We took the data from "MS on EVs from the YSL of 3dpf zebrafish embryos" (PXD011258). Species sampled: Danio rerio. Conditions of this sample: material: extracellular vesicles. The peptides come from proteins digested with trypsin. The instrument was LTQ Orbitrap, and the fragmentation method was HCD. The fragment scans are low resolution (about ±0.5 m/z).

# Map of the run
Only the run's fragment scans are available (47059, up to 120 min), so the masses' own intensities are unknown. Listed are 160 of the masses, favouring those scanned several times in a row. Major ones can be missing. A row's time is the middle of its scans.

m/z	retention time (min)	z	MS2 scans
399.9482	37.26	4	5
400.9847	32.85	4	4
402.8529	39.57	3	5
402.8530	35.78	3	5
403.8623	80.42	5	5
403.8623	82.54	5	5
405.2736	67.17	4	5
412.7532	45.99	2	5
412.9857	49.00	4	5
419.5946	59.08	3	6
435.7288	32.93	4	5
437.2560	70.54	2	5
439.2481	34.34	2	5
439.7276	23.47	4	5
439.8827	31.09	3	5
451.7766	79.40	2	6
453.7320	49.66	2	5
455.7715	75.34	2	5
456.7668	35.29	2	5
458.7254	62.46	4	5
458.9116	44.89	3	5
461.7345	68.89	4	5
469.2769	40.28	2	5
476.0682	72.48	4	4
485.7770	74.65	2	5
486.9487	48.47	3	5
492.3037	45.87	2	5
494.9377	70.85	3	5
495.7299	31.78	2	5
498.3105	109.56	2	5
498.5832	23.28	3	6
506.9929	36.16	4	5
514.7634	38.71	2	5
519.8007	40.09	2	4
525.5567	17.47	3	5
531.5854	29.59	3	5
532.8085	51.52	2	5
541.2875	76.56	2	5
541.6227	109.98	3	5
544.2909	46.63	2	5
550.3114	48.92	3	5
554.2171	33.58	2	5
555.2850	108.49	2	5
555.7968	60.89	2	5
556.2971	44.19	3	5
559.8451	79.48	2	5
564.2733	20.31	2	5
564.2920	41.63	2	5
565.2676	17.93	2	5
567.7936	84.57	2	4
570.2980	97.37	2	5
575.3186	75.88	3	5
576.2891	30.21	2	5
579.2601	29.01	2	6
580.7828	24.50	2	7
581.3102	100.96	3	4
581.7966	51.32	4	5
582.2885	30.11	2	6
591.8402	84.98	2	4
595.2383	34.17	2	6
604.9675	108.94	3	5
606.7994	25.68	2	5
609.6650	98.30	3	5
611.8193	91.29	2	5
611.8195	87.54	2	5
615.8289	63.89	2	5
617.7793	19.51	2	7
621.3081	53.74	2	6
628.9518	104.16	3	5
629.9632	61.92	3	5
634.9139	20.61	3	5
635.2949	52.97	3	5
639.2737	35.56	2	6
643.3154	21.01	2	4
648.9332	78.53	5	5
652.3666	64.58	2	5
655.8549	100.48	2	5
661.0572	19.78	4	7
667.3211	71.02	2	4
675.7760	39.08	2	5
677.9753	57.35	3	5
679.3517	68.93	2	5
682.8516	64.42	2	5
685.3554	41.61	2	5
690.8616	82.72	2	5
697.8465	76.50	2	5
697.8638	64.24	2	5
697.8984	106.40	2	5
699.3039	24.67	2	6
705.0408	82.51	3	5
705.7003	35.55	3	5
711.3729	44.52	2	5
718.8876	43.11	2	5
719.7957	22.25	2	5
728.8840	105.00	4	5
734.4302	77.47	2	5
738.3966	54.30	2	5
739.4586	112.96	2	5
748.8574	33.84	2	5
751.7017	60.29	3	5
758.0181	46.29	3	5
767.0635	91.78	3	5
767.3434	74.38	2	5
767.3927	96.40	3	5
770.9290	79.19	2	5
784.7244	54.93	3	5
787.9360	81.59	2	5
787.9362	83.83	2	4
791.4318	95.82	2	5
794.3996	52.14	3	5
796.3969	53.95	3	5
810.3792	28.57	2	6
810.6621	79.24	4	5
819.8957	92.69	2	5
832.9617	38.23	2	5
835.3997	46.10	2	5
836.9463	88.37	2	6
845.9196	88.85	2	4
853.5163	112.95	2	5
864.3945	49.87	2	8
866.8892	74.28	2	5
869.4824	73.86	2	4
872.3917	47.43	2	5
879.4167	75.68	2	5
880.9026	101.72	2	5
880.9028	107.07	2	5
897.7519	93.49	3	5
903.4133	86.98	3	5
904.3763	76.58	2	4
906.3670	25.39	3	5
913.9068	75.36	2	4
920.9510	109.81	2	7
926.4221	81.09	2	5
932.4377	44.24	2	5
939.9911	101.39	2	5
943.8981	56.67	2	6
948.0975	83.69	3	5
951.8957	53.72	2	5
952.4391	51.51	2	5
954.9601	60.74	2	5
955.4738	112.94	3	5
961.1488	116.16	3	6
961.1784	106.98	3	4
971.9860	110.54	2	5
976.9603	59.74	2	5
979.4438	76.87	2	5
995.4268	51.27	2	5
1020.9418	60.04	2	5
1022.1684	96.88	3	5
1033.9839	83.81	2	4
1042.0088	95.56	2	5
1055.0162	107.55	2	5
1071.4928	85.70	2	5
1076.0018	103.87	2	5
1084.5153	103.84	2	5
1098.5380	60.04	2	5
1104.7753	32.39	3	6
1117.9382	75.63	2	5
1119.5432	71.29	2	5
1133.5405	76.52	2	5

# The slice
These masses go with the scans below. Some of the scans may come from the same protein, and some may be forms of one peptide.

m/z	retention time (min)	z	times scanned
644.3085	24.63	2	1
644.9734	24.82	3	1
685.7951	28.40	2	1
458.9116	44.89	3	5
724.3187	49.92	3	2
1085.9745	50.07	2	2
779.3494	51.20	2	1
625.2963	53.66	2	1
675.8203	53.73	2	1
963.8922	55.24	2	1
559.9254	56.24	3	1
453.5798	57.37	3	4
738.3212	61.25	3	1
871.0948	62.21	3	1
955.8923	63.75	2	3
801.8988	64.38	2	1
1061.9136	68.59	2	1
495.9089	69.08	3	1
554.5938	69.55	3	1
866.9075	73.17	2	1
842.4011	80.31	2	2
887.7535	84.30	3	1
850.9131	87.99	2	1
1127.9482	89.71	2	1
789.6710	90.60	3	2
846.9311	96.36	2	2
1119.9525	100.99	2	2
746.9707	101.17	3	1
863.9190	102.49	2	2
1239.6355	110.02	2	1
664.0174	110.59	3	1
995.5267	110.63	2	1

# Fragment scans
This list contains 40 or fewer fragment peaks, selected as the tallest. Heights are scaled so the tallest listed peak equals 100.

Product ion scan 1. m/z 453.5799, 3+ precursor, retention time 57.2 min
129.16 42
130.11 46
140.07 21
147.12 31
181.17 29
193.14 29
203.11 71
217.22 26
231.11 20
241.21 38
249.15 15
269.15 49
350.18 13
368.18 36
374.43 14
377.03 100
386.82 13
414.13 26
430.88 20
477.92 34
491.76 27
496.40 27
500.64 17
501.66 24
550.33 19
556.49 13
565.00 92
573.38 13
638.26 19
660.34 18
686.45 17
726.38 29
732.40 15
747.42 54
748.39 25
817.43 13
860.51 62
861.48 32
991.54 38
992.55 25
Best hit: TEHMLSFRPIK
Match confidence: 0.99
Other contenders: -
Protein: Beta-crystallin A2 (cryba2b, Q45FX9)
Peak identities: y1-H2O 129.16, y1-NH3 130.11, y1 147.12, a2 203.11, b2 231.11, b6^2+ or b3-H2O 350.18, b3 368.18, y6^2+ 374.43, y9^3+ 377.03, y7^2+ 430.88, y8^2+ 496.40, b8^2+ 501.66, b9^2+ 550.33, y9^2+ 565.00, y5 660.34, y6 747.42, y6 M+1 748.39, y7 860.51, y7 M+1 861.48, y8 991.54, y8 M+1 992.55

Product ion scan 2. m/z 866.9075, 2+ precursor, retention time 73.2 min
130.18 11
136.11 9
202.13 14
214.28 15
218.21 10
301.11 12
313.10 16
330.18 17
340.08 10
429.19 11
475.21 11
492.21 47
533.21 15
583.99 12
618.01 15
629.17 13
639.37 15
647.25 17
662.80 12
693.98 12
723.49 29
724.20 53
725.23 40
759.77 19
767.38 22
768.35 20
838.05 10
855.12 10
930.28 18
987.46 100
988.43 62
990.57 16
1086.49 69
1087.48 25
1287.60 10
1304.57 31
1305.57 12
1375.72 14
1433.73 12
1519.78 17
Best hit: VNSGAW(+31.99)VGYQFPGYR
Match confidence: 0.90
Other contenders: -
Protein: Beta-crystallin A2 (cryba2b, Q45FX9)
Peak identities: imm Y 136.11, b2 214.28, b3 301.11, a4 330.18, b4-H2O 340.08, b5 429.19, y4-NH3 475.21, y4 492.21, b6-H2O 629.17, y5 639.37, b6 647.25, y6 767.38, y8 987.46, y8 M+1 988.43, y9 1086.49, y9 M+1 1087.48, y10-NH3 1287.60, y10 1304.57, y10 M+1 1305.57, y11 1375.72, y13 1519.78

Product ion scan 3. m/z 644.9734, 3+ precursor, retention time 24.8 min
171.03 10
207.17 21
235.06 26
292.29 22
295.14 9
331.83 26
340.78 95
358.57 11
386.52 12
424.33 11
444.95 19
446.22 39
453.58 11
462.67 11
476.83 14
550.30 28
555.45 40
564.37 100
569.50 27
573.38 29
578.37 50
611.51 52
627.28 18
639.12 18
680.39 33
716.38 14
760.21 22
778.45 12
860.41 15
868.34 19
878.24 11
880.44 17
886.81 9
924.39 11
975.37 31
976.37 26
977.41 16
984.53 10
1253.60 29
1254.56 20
Best hit: TPESSHEGVITDPHSPSR
Match confidence: 0.99
Other contenders: -
Protein: Endothelin-converting enzyme 1 (ece1, A0A8M1NC81)
Peak identities: a2 171.03, y5^2+ 292.29, y6^2+ 340.78, y4 446.22, b9^2+ 462.67, y17^3+ 611.51, b12^2+ 627.28, y6 680.39, y13^2+ 716.38, y14^2+ 760.21, y7-NH3 778.45, y16^2+ 868.34, b9 924.39, b12 1253.60, b12 M+1 1254.56

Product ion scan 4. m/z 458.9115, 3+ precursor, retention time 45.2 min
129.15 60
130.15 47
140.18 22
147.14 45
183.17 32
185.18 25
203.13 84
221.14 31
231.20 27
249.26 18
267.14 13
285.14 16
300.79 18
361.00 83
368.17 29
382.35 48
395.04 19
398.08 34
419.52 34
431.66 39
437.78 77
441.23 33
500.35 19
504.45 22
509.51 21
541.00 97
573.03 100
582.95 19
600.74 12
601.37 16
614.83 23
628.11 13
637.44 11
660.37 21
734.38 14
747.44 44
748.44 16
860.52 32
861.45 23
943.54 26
Against scan 1, this peptide measures about 15.99 Da heavier. Shared peaks include that scan's b2, b3, y1, y5, y6 and y7. Shifted by that mass, divided by the ion's charge: scan 1's y8^2+ to 504.45, y9^2+ to 573.03, y9^3+ to 382.35.
Best hit: TEHM(+15.99)LSFRPIK
Match confidence: 0.99
Other contenders: -
Protein: Beta-crystallin A2 (cryba2b, Q45FX9)
Peak identities: y1-H2O 129.15, y1 147.14, a2 203.13, y5^3+ 221.14, b2 231.20, b3 368.17, y9^3+ 382.35, b7^2+ 431.66, y8^2+ 504.45, y9^2+ 573.03, b10^2+ 614.83, y10^2+ 637.44, y5 660.37, y6 747.44, y6 M+1 748.44, y7 860.52

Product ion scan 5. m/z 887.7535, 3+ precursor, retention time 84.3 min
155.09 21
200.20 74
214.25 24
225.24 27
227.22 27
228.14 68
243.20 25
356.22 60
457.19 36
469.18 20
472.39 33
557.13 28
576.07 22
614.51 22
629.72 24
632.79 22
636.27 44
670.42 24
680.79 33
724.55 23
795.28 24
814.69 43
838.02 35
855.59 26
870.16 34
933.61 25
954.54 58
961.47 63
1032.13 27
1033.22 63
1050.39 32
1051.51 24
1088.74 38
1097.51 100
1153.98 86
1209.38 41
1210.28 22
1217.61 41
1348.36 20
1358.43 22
Best hit: NIQIEGVAYTSEC(+57.02)FPC(+57.02)RPGTFSK
Match confidence: 0.90
Other contenders: -
Protein: Endosome/lysosome-associated apoptosis and autophagy regulator family member 2 isoform X1 (elapor2b, A0A8M2BBU3)
Peak identities: a2 200.20, b2 228.14, b3 356.22, b4 469.18, y6 636.27, b13-H2O^2+ 724.55, b15^2+ 855.59, y16^2+ 954.54, y20^2+ 1153.98, y21^2+ 1217.61

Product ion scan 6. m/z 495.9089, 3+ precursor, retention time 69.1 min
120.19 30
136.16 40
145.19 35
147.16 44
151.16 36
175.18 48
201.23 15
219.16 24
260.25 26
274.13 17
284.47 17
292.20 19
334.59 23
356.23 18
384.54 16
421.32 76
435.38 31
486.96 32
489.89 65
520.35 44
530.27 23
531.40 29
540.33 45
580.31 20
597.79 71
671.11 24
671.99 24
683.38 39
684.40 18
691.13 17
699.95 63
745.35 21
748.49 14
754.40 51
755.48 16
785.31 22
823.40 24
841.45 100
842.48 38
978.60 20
Best hit: SGFDTHSAYVFVR
Match confidence: 0.99
Other contenders: -
Protein: Myomesin 1A (skelemin) (myom1a, A0A8M1NUG4)
Peak identities: imm F 120.19, imm Y 136.16, b2 145.19, y1 175.18, y2 or b3-H2O 274.13, b3 292.20, y3 421.32, y4 520.35, y9-H2O^2+ 531.40, y9^2+ 540.33, y10^2+ 597.79, y5 683.38, y5 M+1 684.40, y12^2+ 699.95, y6 754.40, y6 M+1 755.48, b8-H2O 785.31, y7 841.45, y7 M+1 842.48, y8 978.60

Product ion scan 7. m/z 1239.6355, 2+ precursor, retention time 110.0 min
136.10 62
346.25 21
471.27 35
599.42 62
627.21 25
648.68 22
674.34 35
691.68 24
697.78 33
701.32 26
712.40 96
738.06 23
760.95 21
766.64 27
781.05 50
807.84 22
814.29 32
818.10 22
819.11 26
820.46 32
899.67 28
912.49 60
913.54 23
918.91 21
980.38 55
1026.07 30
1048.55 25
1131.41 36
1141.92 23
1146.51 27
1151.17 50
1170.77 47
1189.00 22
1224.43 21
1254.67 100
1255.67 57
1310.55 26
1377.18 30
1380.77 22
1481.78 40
Best hit: AAYVSNYLDNINDITVIQGPAAR
Match confidence: 0.90
Other contenders: -
Protein: Ectonucleotide pyrophosphatase/phosphodiesterase 1 (enpp1, B0JZL7)
Peak identities: imm Y 136.10, y5 471.27, y6 599.42, y7 712.40, y9 912.49, y9 M+1 913.54, b9-NH3 980.38, y12 1254.67, y12 M+1 1255.67, a12 1310.55, y14 1481.78

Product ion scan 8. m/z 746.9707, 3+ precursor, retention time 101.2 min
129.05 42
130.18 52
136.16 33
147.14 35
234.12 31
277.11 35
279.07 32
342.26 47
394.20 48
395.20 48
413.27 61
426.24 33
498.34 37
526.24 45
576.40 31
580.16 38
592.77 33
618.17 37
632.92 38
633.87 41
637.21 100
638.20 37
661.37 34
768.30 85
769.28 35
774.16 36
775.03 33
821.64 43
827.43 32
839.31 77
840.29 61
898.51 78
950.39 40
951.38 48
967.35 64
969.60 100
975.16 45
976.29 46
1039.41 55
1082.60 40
Best hit: FEMC(+57.02)EDYPSIQAMGWC(+57.02)SK
Match confidence: 0.99
Other contenders: -
Protein: Beta-crystallin A2 (cryba2b, Q45FX9)
Peak identities: y1-H2O 129.05, imm Y 136.16, y1 147.14, y2 234.12, b2 277.11, y3 394.20, y4 580.16, y11^2+ 632.92, y5 637.21, y5 M+1 638.20, y6 768.30, y6 M+1 769.28, y7 839.31, y8 967.35

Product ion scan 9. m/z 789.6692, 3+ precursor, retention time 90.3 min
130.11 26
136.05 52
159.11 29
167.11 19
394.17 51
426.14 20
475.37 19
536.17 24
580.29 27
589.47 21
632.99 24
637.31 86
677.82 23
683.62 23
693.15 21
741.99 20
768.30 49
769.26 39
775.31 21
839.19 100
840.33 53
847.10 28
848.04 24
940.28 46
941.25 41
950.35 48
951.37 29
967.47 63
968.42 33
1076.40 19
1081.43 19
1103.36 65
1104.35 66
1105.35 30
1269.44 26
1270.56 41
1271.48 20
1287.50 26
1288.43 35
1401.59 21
Against scan 8, this peptide measures about 128.10 Da heavier. Recurring here: scan 8's y3, y4, y5, y6, y7, y8 and y11^2+.
Best hit: KFEMC(+57.02)EDYPSIQAMGWC(+57.02)SK
Match confidence: 0.99
Other contenders: -
Protein: Beta-crystallin A2 (cryba2b, Q45FX9)
Peak identities: y1-NH3 130.11, imm Y 136.05, imm W 159.11, y3 394.17, b4 536.17, y4 580.29, y11^2+ 632.99, y5 637.31, y6 768.30, y7 839.19, y7 M+1 840.33, b7 940.28, y8-NH3 950.35, y8-NH3 M+1 951.37, y8 967.47, y8 M+1 968.42, b8 1103.36, b10-H2O 1269.44, b10 1287.50

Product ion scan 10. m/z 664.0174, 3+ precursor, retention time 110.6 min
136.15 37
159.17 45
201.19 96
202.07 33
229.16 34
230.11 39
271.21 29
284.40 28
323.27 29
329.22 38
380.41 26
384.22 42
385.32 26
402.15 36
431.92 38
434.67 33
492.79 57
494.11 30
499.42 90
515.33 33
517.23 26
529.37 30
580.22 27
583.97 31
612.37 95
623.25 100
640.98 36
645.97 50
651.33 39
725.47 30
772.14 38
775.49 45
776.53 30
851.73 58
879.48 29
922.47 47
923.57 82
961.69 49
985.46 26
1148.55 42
Best hit: GGSSILSSGPPQFYIGLGPR
Match confidence: 0.99
Other contenders: -
Protein: Nicastrin (ncstn, Q5XLR3)
Peak identities: imm Y 136.15, b4-H2O 271.21, y3 329.22, b5-H2O 384.22, b5 402.15, y5 499.42, b6 515.33, y6 612.37, y11^2+ 623.25, y12^2+ 651.33, y7 775.49, y16^2+ 851.73, y8 922.47

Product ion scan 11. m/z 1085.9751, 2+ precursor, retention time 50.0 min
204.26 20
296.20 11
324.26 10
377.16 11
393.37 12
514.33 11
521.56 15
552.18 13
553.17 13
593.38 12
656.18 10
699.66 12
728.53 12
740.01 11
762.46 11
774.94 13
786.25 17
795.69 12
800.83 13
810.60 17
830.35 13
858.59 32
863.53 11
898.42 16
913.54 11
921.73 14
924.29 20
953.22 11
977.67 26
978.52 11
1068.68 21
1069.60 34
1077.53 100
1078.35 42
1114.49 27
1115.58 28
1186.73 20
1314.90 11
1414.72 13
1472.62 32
Best hit: C(+57.02)YNDFGTQAHTNQIQSMR
Match confidence: 0.99
Other contenders: -
Protein: Beta-crystallin A2 (cryba2b, Q45FX9)
Peak identities: a2 296.20, b2 324.26, y3 393.37, y4 521.56, y10^2+ 593.38, y6 762.46, a7 830.35, b7 858.59, y8 977.67, y8 M+1 978.52, y9 1114.49, y12 1414.72

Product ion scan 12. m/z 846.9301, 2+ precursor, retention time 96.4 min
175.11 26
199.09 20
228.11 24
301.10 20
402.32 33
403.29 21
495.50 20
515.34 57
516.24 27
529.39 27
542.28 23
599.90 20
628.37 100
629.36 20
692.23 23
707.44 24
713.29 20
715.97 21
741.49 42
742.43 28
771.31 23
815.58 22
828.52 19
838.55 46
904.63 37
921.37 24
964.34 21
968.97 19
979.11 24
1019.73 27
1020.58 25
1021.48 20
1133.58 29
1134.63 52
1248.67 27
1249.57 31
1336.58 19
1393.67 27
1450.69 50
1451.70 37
Best hit: SGVGGSDNDYLILNLR
Match confidence: 0.99
Other contenders: -
Protein: Endosome/lysosome-associated apoptosis and autophagy regulator family member 2 isoform X1 (elapor2b, A0A8M2BBU3)
Peak identities: y1 175.11, b4 301.10, y3 402.32, y4 515.34, b7-H2O 542.28, y5 628.37, y5 M+1 629.36, y6 741.49, b9-H2O 771.31, y7 904.63, y8 1019.73, y9 1133.58, y10 1248.67

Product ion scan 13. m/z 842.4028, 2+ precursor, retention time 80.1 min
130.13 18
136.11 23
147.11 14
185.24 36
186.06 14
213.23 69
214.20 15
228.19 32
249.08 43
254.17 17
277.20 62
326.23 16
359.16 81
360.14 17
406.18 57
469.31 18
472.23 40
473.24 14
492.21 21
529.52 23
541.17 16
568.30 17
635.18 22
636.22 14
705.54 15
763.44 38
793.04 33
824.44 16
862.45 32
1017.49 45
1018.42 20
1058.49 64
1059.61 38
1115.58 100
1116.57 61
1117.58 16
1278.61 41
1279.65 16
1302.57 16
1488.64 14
Best hit: FEEYGPVVEC(+57.02)DIVK
Match confidence: 0.99
Other contenders: -
Protein: RNA binding motif protein 4.2 (rbm4.2, Q803F7)
Peak identities: y1-NH3 130.13, imm Y 136.11, y1 147.11, y2-H2O 228.19, a2 249.08, b2 277.20, y3 359.16, y3 M+1 360.14, b3 406.18, a4 541.17, b6-H2O 705.54, y6 763.44, y7 862.45, y9 1058.49, y9 M+1 1059.61, y10 1115.58, y10 M+1 1116.57, y11 1278.61, y11 M+1 1279.65

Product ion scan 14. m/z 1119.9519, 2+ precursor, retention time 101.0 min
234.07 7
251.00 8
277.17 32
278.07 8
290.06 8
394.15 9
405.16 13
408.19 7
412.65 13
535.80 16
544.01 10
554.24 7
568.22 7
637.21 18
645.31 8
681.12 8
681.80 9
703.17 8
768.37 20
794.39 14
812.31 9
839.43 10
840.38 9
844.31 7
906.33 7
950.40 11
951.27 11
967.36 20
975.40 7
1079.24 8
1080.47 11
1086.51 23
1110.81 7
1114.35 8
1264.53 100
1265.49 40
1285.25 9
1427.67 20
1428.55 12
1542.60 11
The same neutral mass as scan 8, in a different charge state and at about the same time. The peaks in common include scan 8's b2, y2, y3, y5, y6, y7 and y8.
Best hit: FEMC(+57.02)EDYPSIQAMGWC(+57.02)SK
Match confidence: 0.99
Other contenders: -
Protein: Beta-crystallin A2 (cryba2b, Q45FX9)
Peak identities: y2 234.07, b2 277.17, y3 394.15, b3 408.19, b4 568.22, y5 637.21, y6 768.37, b6 812.31, y7 839.43, y8-NH3 950.40, y8 967.36, b7 975.40, y9 1080.47, p-H2O^2+ 1110.81, y11 1264.53, y11 M+1 1265.49, y12 1427.67, y12 M+1 1428.55, y13 1542.60

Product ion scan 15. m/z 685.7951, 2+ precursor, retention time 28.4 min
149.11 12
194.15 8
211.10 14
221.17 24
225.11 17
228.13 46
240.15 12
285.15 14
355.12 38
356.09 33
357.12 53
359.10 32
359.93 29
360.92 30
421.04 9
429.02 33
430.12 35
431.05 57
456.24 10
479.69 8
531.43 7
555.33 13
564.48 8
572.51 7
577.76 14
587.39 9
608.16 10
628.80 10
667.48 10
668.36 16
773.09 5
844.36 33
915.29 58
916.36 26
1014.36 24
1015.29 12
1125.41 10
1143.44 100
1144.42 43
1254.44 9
Best hit: VQEVAC(+57.02)EC(+57.02)YGR
Match confidence: 0.99
Other contenders: -
Protein: Proline-, glutamic acid- and leucine-rich protein 1 (pelp1, A0AA52KV99)
Peak identities: b2-NH3 211.10, b2 228.13, b3 357.12, b4 456.24, y4 555.33, y9^2+ 572.51, y6 844.36, y7 915.29, y7 M+1 916.36, y8 1014.36, y8 M+1 1015.29, y9-H2O 1125.41, y9 1143.44, y9 M+1 1144.42, y10-NH3 1254.44

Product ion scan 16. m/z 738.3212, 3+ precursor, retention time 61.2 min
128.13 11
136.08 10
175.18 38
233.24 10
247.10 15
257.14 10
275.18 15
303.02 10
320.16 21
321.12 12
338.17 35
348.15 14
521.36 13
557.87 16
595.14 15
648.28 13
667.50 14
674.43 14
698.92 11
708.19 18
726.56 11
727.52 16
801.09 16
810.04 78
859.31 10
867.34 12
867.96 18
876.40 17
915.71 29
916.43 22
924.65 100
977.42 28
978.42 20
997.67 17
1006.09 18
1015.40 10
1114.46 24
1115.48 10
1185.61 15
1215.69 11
Compared with scan 11, this peptide measures about 42.01 Da heavier. Shared peaks include that scan's y4, y8 and y9.
Best hit: (+42.01)-C(+57.02)YNDFGTQAHTNQIQSMR
Match confidence: 0.85
Other contenders: -
Protein: Beta-crystallin A2 (cryba2b, Q45FX9)
Peak identities: imm Y 136.08, y1 175.18, a2 338.17, b2-H2O 348.15, y4 521.36, y9^2+ 557.87, b4 595.14, y11-H2O^2+ 648.28, y12-H2O^2+ 698.92, y12^2+ 708.19, b12^2+ 726.56, y13-H2O^2+ 727.52, y14-H2O^2+ 801.09, y14^2+ 810.04, y15^2+ 867.34, y7 876.40, y16^2+ 924.65, y8 977.42, y8 M+1 978.42, y17^2+ 1006.09, y9 1114.46, y9 M+1 1115.48, y10 1185.61

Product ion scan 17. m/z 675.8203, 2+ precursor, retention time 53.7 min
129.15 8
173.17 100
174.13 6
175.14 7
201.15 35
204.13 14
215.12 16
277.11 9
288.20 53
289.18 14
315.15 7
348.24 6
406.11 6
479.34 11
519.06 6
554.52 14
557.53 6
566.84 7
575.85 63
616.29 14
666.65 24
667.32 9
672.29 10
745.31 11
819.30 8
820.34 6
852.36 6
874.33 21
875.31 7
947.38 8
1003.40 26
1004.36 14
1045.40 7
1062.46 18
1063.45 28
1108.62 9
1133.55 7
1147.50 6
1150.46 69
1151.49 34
Best hit: TVFEEEHFQGK
Match confidence: 0.99
Other contenders: -
Protein: Beta-crystallin A2 (cryba2b, Q45FX9)
Peak identities: y1-H2O 129.15, a2 173.17, b2 201.15, y2 204.13, y3-NH3 315.15, b3 348.24, y4 479.34, y9-H2O^2+ 566.84, y9^2+ 575.85, y5 616.29, p-H2O^2+ 666.65, y6 745.31, y7 874.33, y7 M+1 875.31, y8 1003.40, y8 M+1 1004.36, y9-NH3 1133.55, b9 1147.50, y9 1150.46, y9 M+1 1151.49

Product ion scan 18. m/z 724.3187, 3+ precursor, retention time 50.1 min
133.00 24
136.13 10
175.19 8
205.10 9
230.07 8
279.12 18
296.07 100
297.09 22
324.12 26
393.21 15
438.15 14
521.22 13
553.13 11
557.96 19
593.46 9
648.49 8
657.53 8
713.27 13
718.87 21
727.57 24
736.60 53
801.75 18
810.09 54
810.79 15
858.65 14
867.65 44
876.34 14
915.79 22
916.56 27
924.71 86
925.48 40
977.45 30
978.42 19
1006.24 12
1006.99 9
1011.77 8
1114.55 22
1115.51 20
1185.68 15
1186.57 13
Same neutral mass as scan 11, at another charge and at about the same time. Shared peaks include that scan's b2, y3, y4, y8, y9 and y10^2+.
Best hit: C(+57.02)YNDFGTQAHTNQIQSMR
Match confidence: 0.99
Other contenders: -
Protein: Beta-crystallin A2 (cryba2b, Q45FX9)
Peak identities: a1 133.00, imm Y 136.13, y1 175.19, a2 296.07, b2 324.12, y3 393.21, b3 438.15, y4 521.22, b4 553.13, y9^2+ 557.96, y10^2+ 593.46, b11^2+ or y11-H2O^2+ 648.49, y11^2+ 657.53, y13-H2O^2+ 727.57, y13^2+ 736.60, y14^2+ 810.09, y15^2+ 867.65, y7 876.34, y16^2+ 924.71, y8 977.45, y8 M+1 978.42, y17^2+ 1006.24, y9 1114.55, y10 1185.68, y10 M+1 1186.57

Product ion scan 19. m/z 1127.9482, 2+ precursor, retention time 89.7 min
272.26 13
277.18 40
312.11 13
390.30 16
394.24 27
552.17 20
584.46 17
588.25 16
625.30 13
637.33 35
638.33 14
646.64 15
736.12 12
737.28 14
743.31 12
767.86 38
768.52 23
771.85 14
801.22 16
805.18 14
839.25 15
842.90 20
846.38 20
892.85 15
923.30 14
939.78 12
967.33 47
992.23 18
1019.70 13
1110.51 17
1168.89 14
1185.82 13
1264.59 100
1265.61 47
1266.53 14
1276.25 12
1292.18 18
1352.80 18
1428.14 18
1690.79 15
Against scan 8, this peptide measures about 15.99 Da heavier. Recurring here: that scan's b2, y3, y5, y6, y7 and y8.
Best hit: FEM(+15.99)C(+57.02)EDYPSIQAMGWC(+57.02)SK
Match confidence: 0.99
Other contenders: -
Protein: Beta-crystallin A2 (cryba2b, Q45FX9)
Peak identities: b2 277.18, y3 394.24, y10^2+ or b4 584.46, y5 637.33, y5 M+1 638.33, y6 768.52, y13^2+ 771.85, y7 839.25, y8 967.33, y11 1264.59, y11 M+1 1265.61

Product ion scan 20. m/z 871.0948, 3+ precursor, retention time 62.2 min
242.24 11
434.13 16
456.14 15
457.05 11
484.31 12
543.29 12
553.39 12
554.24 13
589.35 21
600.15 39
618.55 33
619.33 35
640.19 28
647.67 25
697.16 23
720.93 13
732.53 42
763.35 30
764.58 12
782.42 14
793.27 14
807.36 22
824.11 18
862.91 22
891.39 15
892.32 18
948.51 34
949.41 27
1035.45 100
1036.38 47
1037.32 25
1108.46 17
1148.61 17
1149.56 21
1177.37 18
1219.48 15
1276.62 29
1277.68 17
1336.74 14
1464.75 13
Best hit: LQQQAHC(+57.02)LQEVGAISGQYGSPSPR
Match confidence: 0.99
Other contenders: -
Protein: Proline-, glutamic acid- and leucine-rich protein 1 (pelp1, A0AA52KV99)
Peak identities: b2 242.24, y4 456.14, y5 543.29, b9^2+ 554.24, y6 600.15, b10^2+ 618.55, b12^2+ 697.16, b13^2+ 732.53, y7 763.35, y8 891.39, y9 948.51, y10 1035.45, y10 M+1 1036.38, y11 1148.61, y13 1276.62, y13 M+1 1277.68

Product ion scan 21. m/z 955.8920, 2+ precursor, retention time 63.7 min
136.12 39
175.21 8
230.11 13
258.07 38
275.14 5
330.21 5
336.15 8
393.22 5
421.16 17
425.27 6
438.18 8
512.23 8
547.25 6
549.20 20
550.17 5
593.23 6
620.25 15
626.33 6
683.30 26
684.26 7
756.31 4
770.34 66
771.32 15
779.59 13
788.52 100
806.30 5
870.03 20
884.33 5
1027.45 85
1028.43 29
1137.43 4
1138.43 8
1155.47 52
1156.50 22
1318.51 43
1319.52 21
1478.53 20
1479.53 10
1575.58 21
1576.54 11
Best hit: GDYPC(+57.02)YQAWSGNSSYR
Match confidence: 0.99
Other contenders: -
Protein: Beta-crystallin A2 (cryba2b, Q45FX9)
Peak identities: imm Y 136.12, y1 175.21, b3 336.15, y3 425.27, y4 512.23, b5 593.23, y5 626.33, y6 683.30, y6 M+1 684.26, b6 756.31, y7 770.34, y7 M+1 771.32, y13-H2O^2+ 779.59, y13^2+ 788.52, y14^2+ 870.03, b7 884.33, y9 1027.45, y9 M+1 1028.43, y10-H2O 1137.43, y10-NH3 1138.43, y10 1155.47, y10 M+1 1156.50, y11 1318.51, y11 M+1 1319.52, y12 1478.53, y12 M+1 1479.53, y13 1575.58, y13 M+1 1576.54

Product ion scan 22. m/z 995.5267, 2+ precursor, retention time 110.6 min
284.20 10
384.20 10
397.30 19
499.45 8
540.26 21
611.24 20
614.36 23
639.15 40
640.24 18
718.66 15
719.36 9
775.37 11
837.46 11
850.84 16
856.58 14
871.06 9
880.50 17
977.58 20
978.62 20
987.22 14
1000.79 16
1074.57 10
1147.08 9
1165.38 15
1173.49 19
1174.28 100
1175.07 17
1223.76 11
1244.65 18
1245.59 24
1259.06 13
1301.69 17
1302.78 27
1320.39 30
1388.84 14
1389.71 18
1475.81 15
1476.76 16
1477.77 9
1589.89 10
Best hit: GGSSILSSGPPQFYIGLGPR
Match confidence: 0.90
Other contenders: -
Protein: Nicastrin (ncstn, Q5XLR3)
Peak identities: b5-H2O 384.20, y5 499.45, y7 775.37, y11 1244.65, y12 1301.69, y13 1388.84, y14 1475.81, y14 M+1 1476.76

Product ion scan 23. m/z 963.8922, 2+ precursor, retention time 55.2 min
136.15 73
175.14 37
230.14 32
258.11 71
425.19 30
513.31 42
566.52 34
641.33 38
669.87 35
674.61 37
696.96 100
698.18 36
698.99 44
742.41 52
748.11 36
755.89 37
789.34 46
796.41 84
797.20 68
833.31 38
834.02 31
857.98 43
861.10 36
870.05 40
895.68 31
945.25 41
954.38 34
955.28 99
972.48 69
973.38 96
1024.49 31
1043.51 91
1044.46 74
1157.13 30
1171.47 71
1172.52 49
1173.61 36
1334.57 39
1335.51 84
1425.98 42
Best hit: GDYPC(+57.02)YQAW(+15.99)SGNSSYR
Match confidence: 0.45
Other contenders: -
Protein: Beta-crystallin A2 (cryba2b, Q45FX9), if the peptide is right
Peak identities: imm Y 136.15, y1 175.14, y3 425.19, y12^2+ 748.11, y13^2+ 796.41, y8 972.48, y9 1043.51, y9 M+1 1044.46, y10 1171.47, y10 M+1 1172.52, y11 1334.57

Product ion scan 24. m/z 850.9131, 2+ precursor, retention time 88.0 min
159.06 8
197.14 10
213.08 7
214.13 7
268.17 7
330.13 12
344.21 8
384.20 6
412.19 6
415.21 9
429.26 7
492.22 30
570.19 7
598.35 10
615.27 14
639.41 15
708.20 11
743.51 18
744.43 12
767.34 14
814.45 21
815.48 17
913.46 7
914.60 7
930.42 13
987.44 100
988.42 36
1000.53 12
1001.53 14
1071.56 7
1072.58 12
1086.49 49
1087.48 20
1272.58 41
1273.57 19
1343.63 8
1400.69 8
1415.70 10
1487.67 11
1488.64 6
Against scan 2, the neutral mass is about 31.99 Da lighter. The peaks in common include that scan's b2, b5, y4, y5, y6, y8 and y9. Shifted by that mass: that scan's b6 to 615.27, y10 to 1272.58, y11 to 1343.63, y13 to 1487.67.
Best hit: VNSGAWVGYQFPGYR
Match confidence: 0.99
Other contenders: -
Protein: Beta-crystallin A2 (cryba2b, Q45FX9)
Peak identities: imm W 159.06, b2-NH3 197.14, b2 214.13, a4 330.13, b5-NH3 412.19, b5 429.26, y4 492.22, b6-NH3 598.35, b6 615.27, y5 639.41, y6 767.34, y7-NH3 913.46, y7 930.42, y8 987.44, y8 M+1 988.42, y9 1086.49, y9 M+1 1087.48, y10 1272.58, y10 M+1 1273.57, y11 1343.63, y12 1400.69, y13 1487.67, y13 M+1 1488.64

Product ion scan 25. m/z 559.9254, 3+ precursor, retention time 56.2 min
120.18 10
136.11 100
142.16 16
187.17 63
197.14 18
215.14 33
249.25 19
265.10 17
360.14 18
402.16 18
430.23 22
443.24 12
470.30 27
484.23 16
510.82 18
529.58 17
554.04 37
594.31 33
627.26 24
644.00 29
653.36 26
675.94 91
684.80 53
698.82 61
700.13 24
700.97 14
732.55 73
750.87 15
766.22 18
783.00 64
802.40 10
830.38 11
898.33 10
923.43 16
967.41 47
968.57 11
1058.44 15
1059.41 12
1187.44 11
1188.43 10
Best hit: ITLYEC(+57.02)EDFM(+15.99)GRK
Match confidence: 0.99
Other contenders: -
Protein: Beta-crystallin A2 (cryba2b, Q45FX9)
Peak identities: imm F 120.18, imm Y 136.11, a2 187.17, b2-H2O 197.14, b2 215.14, y3 360.14, y8^2+ 529.58, p-H2O^3+ 554.04, y9^2+ 594.31, y10^2+ 675.94, y11^2+ 732.55, b12^2+ 766.22, y12^2+ 783.00, y7 898.33, y8 1058.44, y8 M+1 1059.41, y9 1187.44, y9 M+1 1188.43

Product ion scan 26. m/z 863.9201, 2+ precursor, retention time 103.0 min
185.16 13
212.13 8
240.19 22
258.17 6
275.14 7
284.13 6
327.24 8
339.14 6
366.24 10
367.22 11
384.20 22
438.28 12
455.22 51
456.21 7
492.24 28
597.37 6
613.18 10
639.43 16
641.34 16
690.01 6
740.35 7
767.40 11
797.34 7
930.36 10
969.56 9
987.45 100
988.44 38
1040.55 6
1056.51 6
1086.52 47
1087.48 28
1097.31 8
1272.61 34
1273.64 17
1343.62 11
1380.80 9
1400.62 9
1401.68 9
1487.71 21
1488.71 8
Compared with scan 24, the neutral mass is about 26.01 Da heavier. Recurring here: scan 24's y6, y7, y8, y9, y10, y11, y12 and y13. Shifted by that mass: scan 24's b2 to 240.19, b5 to 455.22, b6 to 641.34.
Best hit: (+26.02)-VNSGAWVGYQFPGYR
Match confidence: 0.85
Other contenders: -
Protein: Beta-crystallin A2 (cryba2b, Q45FX9)
Peak identities: a2 212.13, b2 240.19, b3 327.24, b4-H2O 366.24, b4-NH3 367.22, b4 384.20, b5-NH3 438.28, b5 455.22, b5 M+1 456.21, y4 492.24, a6 613.18, y5 639.43, b6 641.34, b7 740.35, y6 767.40, b8 797.34, y7 930.36, y8 987.45, y8 M+1 988.44, y9 1086.52, y9 M+1 1087.48, y10 1272.61, y10 M+1 1273.64, y11 1343.62, y12 1400.62, y13 1487.71, y13 M+1 1488.71

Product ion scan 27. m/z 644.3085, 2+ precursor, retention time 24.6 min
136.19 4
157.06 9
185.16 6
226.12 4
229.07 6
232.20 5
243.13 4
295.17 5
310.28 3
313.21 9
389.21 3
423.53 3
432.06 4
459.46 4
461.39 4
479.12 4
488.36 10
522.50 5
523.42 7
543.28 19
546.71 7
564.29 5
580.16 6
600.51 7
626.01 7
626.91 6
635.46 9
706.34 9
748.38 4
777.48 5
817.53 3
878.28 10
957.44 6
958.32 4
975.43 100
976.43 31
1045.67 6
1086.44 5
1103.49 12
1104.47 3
Best hit: SPQPTASC(+57.02)LNGR
Match confidence: 0.99
Other contenders: -
Protein: Endosome/lysosome-associated apoptosis and autophagy regulator family member 2 isoform X1 (elapor2b, A0A8M2BBU3)
Peak identities: a2 or y1-H2O 157.06, b2 185.16, y2 232.20, b3-H2O 295.17, b3 313.21, y7^2+ 389.21, y4 459.46, y9^2+ 488.36, y10-H2O^2+ 543.28, b6-H2O 564.29, p-H2O^2+ 635.46, y6 706.34, y7 777.48, y8 878.28, y9-H2O 957.44, y9-H2O M+1 958.32, y9 975.43, y9 M+1 976.43, y10-NH3 1086.44, y10 1103.49, y10 M+1 1104.47

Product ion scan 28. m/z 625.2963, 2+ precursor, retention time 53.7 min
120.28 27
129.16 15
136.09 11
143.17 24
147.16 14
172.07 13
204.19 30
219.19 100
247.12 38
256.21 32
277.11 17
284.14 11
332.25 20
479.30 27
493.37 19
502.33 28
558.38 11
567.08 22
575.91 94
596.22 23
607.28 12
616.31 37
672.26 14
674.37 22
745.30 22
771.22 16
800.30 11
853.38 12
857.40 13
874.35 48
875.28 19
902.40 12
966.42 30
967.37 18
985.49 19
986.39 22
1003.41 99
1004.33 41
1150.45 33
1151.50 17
Against scan 17, the neutral mass is about 101.05 Da lighter. Shared peaks include scan 17's y2, y4, y6, y7, y8, y9 and y9^2+. Shifted by that mass: that scan's b3 to 247.12 (b2 here).
Best hit: VFEEEHFQGK
Match confidence: 0.99
Other contenders: -
Protein: Beta-crystallin A2 (cryba2b, Q45FX9)
Peak identities: y1-H2O 129.16, y1 147.16, y2 204.19, a2 219.19, b2 247.12, y3 332.25, y4 479.30, y8-H2O^2+ 493.37, y8^2+ 502.33, y9^2+ 575.91, y6 745.30, b6 771.22, y7-NH3 857.40, y7 874.35, y7 M+1 875.28, y8-H2O 985.49, y8-NH3 986.39, y8 1003.41, y8 M+1 1004.33, y9 1150.45, y9 M+1 1151.50

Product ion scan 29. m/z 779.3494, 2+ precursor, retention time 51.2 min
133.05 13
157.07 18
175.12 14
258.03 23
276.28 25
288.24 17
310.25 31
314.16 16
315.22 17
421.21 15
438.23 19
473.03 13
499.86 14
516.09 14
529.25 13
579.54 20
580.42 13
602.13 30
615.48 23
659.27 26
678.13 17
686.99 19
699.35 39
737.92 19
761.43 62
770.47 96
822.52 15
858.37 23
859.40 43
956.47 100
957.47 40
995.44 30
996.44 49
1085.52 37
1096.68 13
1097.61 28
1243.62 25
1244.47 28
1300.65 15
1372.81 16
Best hit: C(+57.02)PGGTEPSLGYEYK
Match confidence: 0.99
Other contenders: -
Protein: Endosome/lysosome-associated apoptosis and autophagy regulator family member 2 isoform X1 (elapor2b, A0A8M2BBU3)
Peak identities: a1 133.05, b2 258.03, y2 310.25, b3 315.22, y3-H2O or y7-H2O^2+ 421.21, b5 473.03, b6 or y4 602.13, y5 659.27, b7 or y13^2+ 699.35, p-H2O^2+ 770.47, y7 859.40, y8 956.47, y8 M+1 957.47, y9 1085.52, y11 1243.62, y12 1300.65

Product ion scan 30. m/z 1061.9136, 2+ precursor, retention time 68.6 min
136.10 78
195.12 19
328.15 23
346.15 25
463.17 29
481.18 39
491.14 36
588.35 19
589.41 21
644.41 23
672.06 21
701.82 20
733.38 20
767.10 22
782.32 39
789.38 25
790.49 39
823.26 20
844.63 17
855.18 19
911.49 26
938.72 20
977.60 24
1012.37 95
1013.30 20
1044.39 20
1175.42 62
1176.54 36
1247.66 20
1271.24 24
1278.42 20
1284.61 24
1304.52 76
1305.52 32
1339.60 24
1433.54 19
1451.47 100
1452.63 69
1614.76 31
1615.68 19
Best hit: ETDYYFEYTEC(+57.02)DSTGSR
Match confidence: 0.99
Other contenders: -
Protein: Endosome/lysosome-associated apoptosis and autophagy regulator family member 2 isoform X1 (elapor2b, A0A8M2BBU3)
Peak identities: imm Y 136.10, b3-H2O 328.15, b3 346.15, a4 481.18, b4-H2O 491.14, y10^2+ 588.35, b5 672.06, y7 782.32, y8 911.49, y9 1012.37, y9 M+1 1013.30, y10 1175.42, y10 M+1 1176.54, y11 1304.52, y11 M+1 1305.52, y12-H2O 1433.54, y12 1451.47, y12 M+1 1452.63, y13 1614.76, y13 M+1 1615.68

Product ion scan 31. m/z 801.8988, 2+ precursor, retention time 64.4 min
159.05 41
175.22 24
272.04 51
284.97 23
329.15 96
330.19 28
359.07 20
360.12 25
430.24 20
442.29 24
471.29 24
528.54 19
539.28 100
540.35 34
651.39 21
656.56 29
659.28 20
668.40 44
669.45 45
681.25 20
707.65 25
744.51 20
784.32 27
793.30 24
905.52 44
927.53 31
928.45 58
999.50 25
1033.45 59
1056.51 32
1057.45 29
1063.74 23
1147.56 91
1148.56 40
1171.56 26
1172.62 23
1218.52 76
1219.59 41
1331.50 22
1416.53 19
Best hit: GDVLANQDTC(+57.02)VAALR
Match confidence: 0.99
Other contenders: -
Protein: Proline-, glutamic acid- and leucine-rich protein 1 (pelp1, A0AA52KV99)
Peak identities: y1 175.22, b3 272.04, y3 359.07, y4 430.24, b7-NH3 681.25, y8 905.52, y9 1033.45, y10 1147.56, y10 M+1 1148.56, y11 1218.52, y11 M+1 1219.59, y12 1331.50

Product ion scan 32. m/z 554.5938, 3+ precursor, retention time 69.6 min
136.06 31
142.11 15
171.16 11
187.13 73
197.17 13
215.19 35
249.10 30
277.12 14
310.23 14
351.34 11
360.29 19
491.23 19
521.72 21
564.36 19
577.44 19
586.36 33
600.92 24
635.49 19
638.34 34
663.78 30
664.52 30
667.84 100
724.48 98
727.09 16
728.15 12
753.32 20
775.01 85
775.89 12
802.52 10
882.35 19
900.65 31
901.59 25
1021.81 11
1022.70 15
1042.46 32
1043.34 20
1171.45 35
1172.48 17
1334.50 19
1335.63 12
Compared with scan 25, the neutral mass is about 15.99 Da lighter. Recurring here: scan 25's b2 and y3. Moved by the same mass, divided by the ion's charge: scan 25's y7 to 882.35, y8 to 1042.46, y8^2+ to 521.72, y10^2+ to 667.84, y11^2+ to 724.48.
Best hit: ITLYEC(+57.02)EDFMGRK
Match confidence: 0.99
Other contenders: -
Protein: Beta-crystallin A2 (cryba2b, Q45FX9)
Peak identities: imm Y 136.06, a2 187.13, b2-H2O 197.17, b2 215.19, b3-H2O 310.23, y3 360.29, y4 or b4 491.23, y8^2+ 521.72, b9-H2O^2+ or y9-H2O^2+ 577.44, y9^2+ or b9^2+ 586.36, y5 638.34, y10^2+ 667.84, y11^2+ 724.48, y6 753.32, y12^2+ 775.01, y7 882.35, y8 1042.46, y8 M+1 1043.34, y9 or b9 1171.45, y10 1334.50, y10 M+1 1335.63

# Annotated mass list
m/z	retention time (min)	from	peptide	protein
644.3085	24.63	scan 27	SPQPTASC(+57.02)LNGR	elapor2b
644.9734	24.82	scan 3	TPESSHEGVITDPHSPSR	ece1
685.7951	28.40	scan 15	VQEVAC(+57.02)EC(+57.02)YGR	pelp1
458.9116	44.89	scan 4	TEHM(+15.99)LSFRPIK	cryba2b
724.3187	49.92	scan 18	C(+57.02)YNDFGTQAHTNQIQSMR	cryba2b
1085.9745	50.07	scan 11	C(+57.02)YNDFGTQAHTNQIQSMR	cryba2b
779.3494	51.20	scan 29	C(+57.02)PGGTEPSLGYEYK	elapor2b
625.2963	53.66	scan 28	VFEEEHFQGK	cryba2b
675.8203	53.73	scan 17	TVFEEEHFQGK	cryba2b
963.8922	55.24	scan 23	GDYPC(+57.02)YQAW(+15.99)SGNSSYR (only a guess)	cryba2b, if the peptide is right
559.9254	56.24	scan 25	ITLYEC(+57.02)EDFM(+15.99)GRK	cryba2b
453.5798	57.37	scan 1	TEHMLSFRPIK	cryba2b
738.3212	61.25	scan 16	(+42.01)-C(+57.02)YNDFGTQAHTNQIQSMR	cryba2b
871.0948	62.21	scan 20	LQQQAHC(+57.02)LQEVGAISGQYGSPSPR	pelp1
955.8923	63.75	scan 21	GDYPC(+57.02)YQAWSGNSSYR	cryba2b
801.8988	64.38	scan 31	GDVLANQDTC(+57.02)VAALR	pelp1
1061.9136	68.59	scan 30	ETDYYFEYTEC(+57.02)DSTGSR	elapor2b
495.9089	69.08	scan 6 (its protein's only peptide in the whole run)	SGFDTHSAYVFVR	myom1a (rests on one peptide)
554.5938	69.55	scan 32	ITLYEC(+57.02)EDFMGRK	cryba2b
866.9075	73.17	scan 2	VNSGAW(+31.99)VGYQFPGYR	cryba2b
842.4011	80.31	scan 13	FEEYGPVVEC(+57.02)DIVK	rbm4.2
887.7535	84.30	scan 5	NIQIEGVAYTSEC(+57.02)FPC(+57.02)RPGTFSK	elapor2b
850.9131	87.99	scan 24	VNSGAWVGYQFPGYR	cryba2b
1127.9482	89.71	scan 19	FEM(+15.99)C(+57.02)EDYPSIQAMGWC(+57.02)SK	cryba2b
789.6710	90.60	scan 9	KFEMC(+57.02)EDYPSIQAMGWC(+57.02)SK	cryba2b
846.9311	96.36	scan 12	SGVGGSDNDYLILNLR	elapor2b
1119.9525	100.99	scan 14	FEMC(+57.02)EDYPSIQAMGWC(+57.02)SK	cryba2b
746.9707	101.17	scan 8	FEMC(+57.02)EDYPSIQAMGWC(+57.02)SK	cryba2b
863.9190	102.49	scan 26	(+26.02)-VNSGAWVGYQFPGYR	cryba2b
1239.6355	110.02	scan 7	AAYVSNYLDNINDITVIQGPAAR	enpp1
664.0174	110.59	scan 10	GGSSILSSGPPQFYIGLGPR	ncstn
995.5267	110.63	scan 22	GGSSILSSGPPQFYIGLGPR	ncstn

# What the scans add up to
- Scans 1, 2, 4, 8, 9, 11, 14, 16, 17, 18, 19, 21, 24, 25, 26, 28 and 32: 9 peptides of Beta-crystallin A2 (cryba2b, Q45FX9). These scans cover residues 16-26, 73-99, 108-138, 145-159 and 176-193 of its 197 residues. Scan 23 may belong here too.
- Scans 5, 12, 27, 29 and 30: 5 peptides of Endosome/lysosome-associated apoptosis and autophagy regulator family member 2 isoform X1 (elapor2b, A0A8M2BBU3). These scans cover residues 33-49, 247-269, 396-409, 445-460 and 788-799 of its 1005 residues.
- Scans 15, 20 and 31: 3 peptides of Proline-, glutamic acid- and leucine-rich protein 1 (pelp1, A0AA52KV99). These scans cover residues 196-206, 477-491 and 523-546 of its 1212 residues.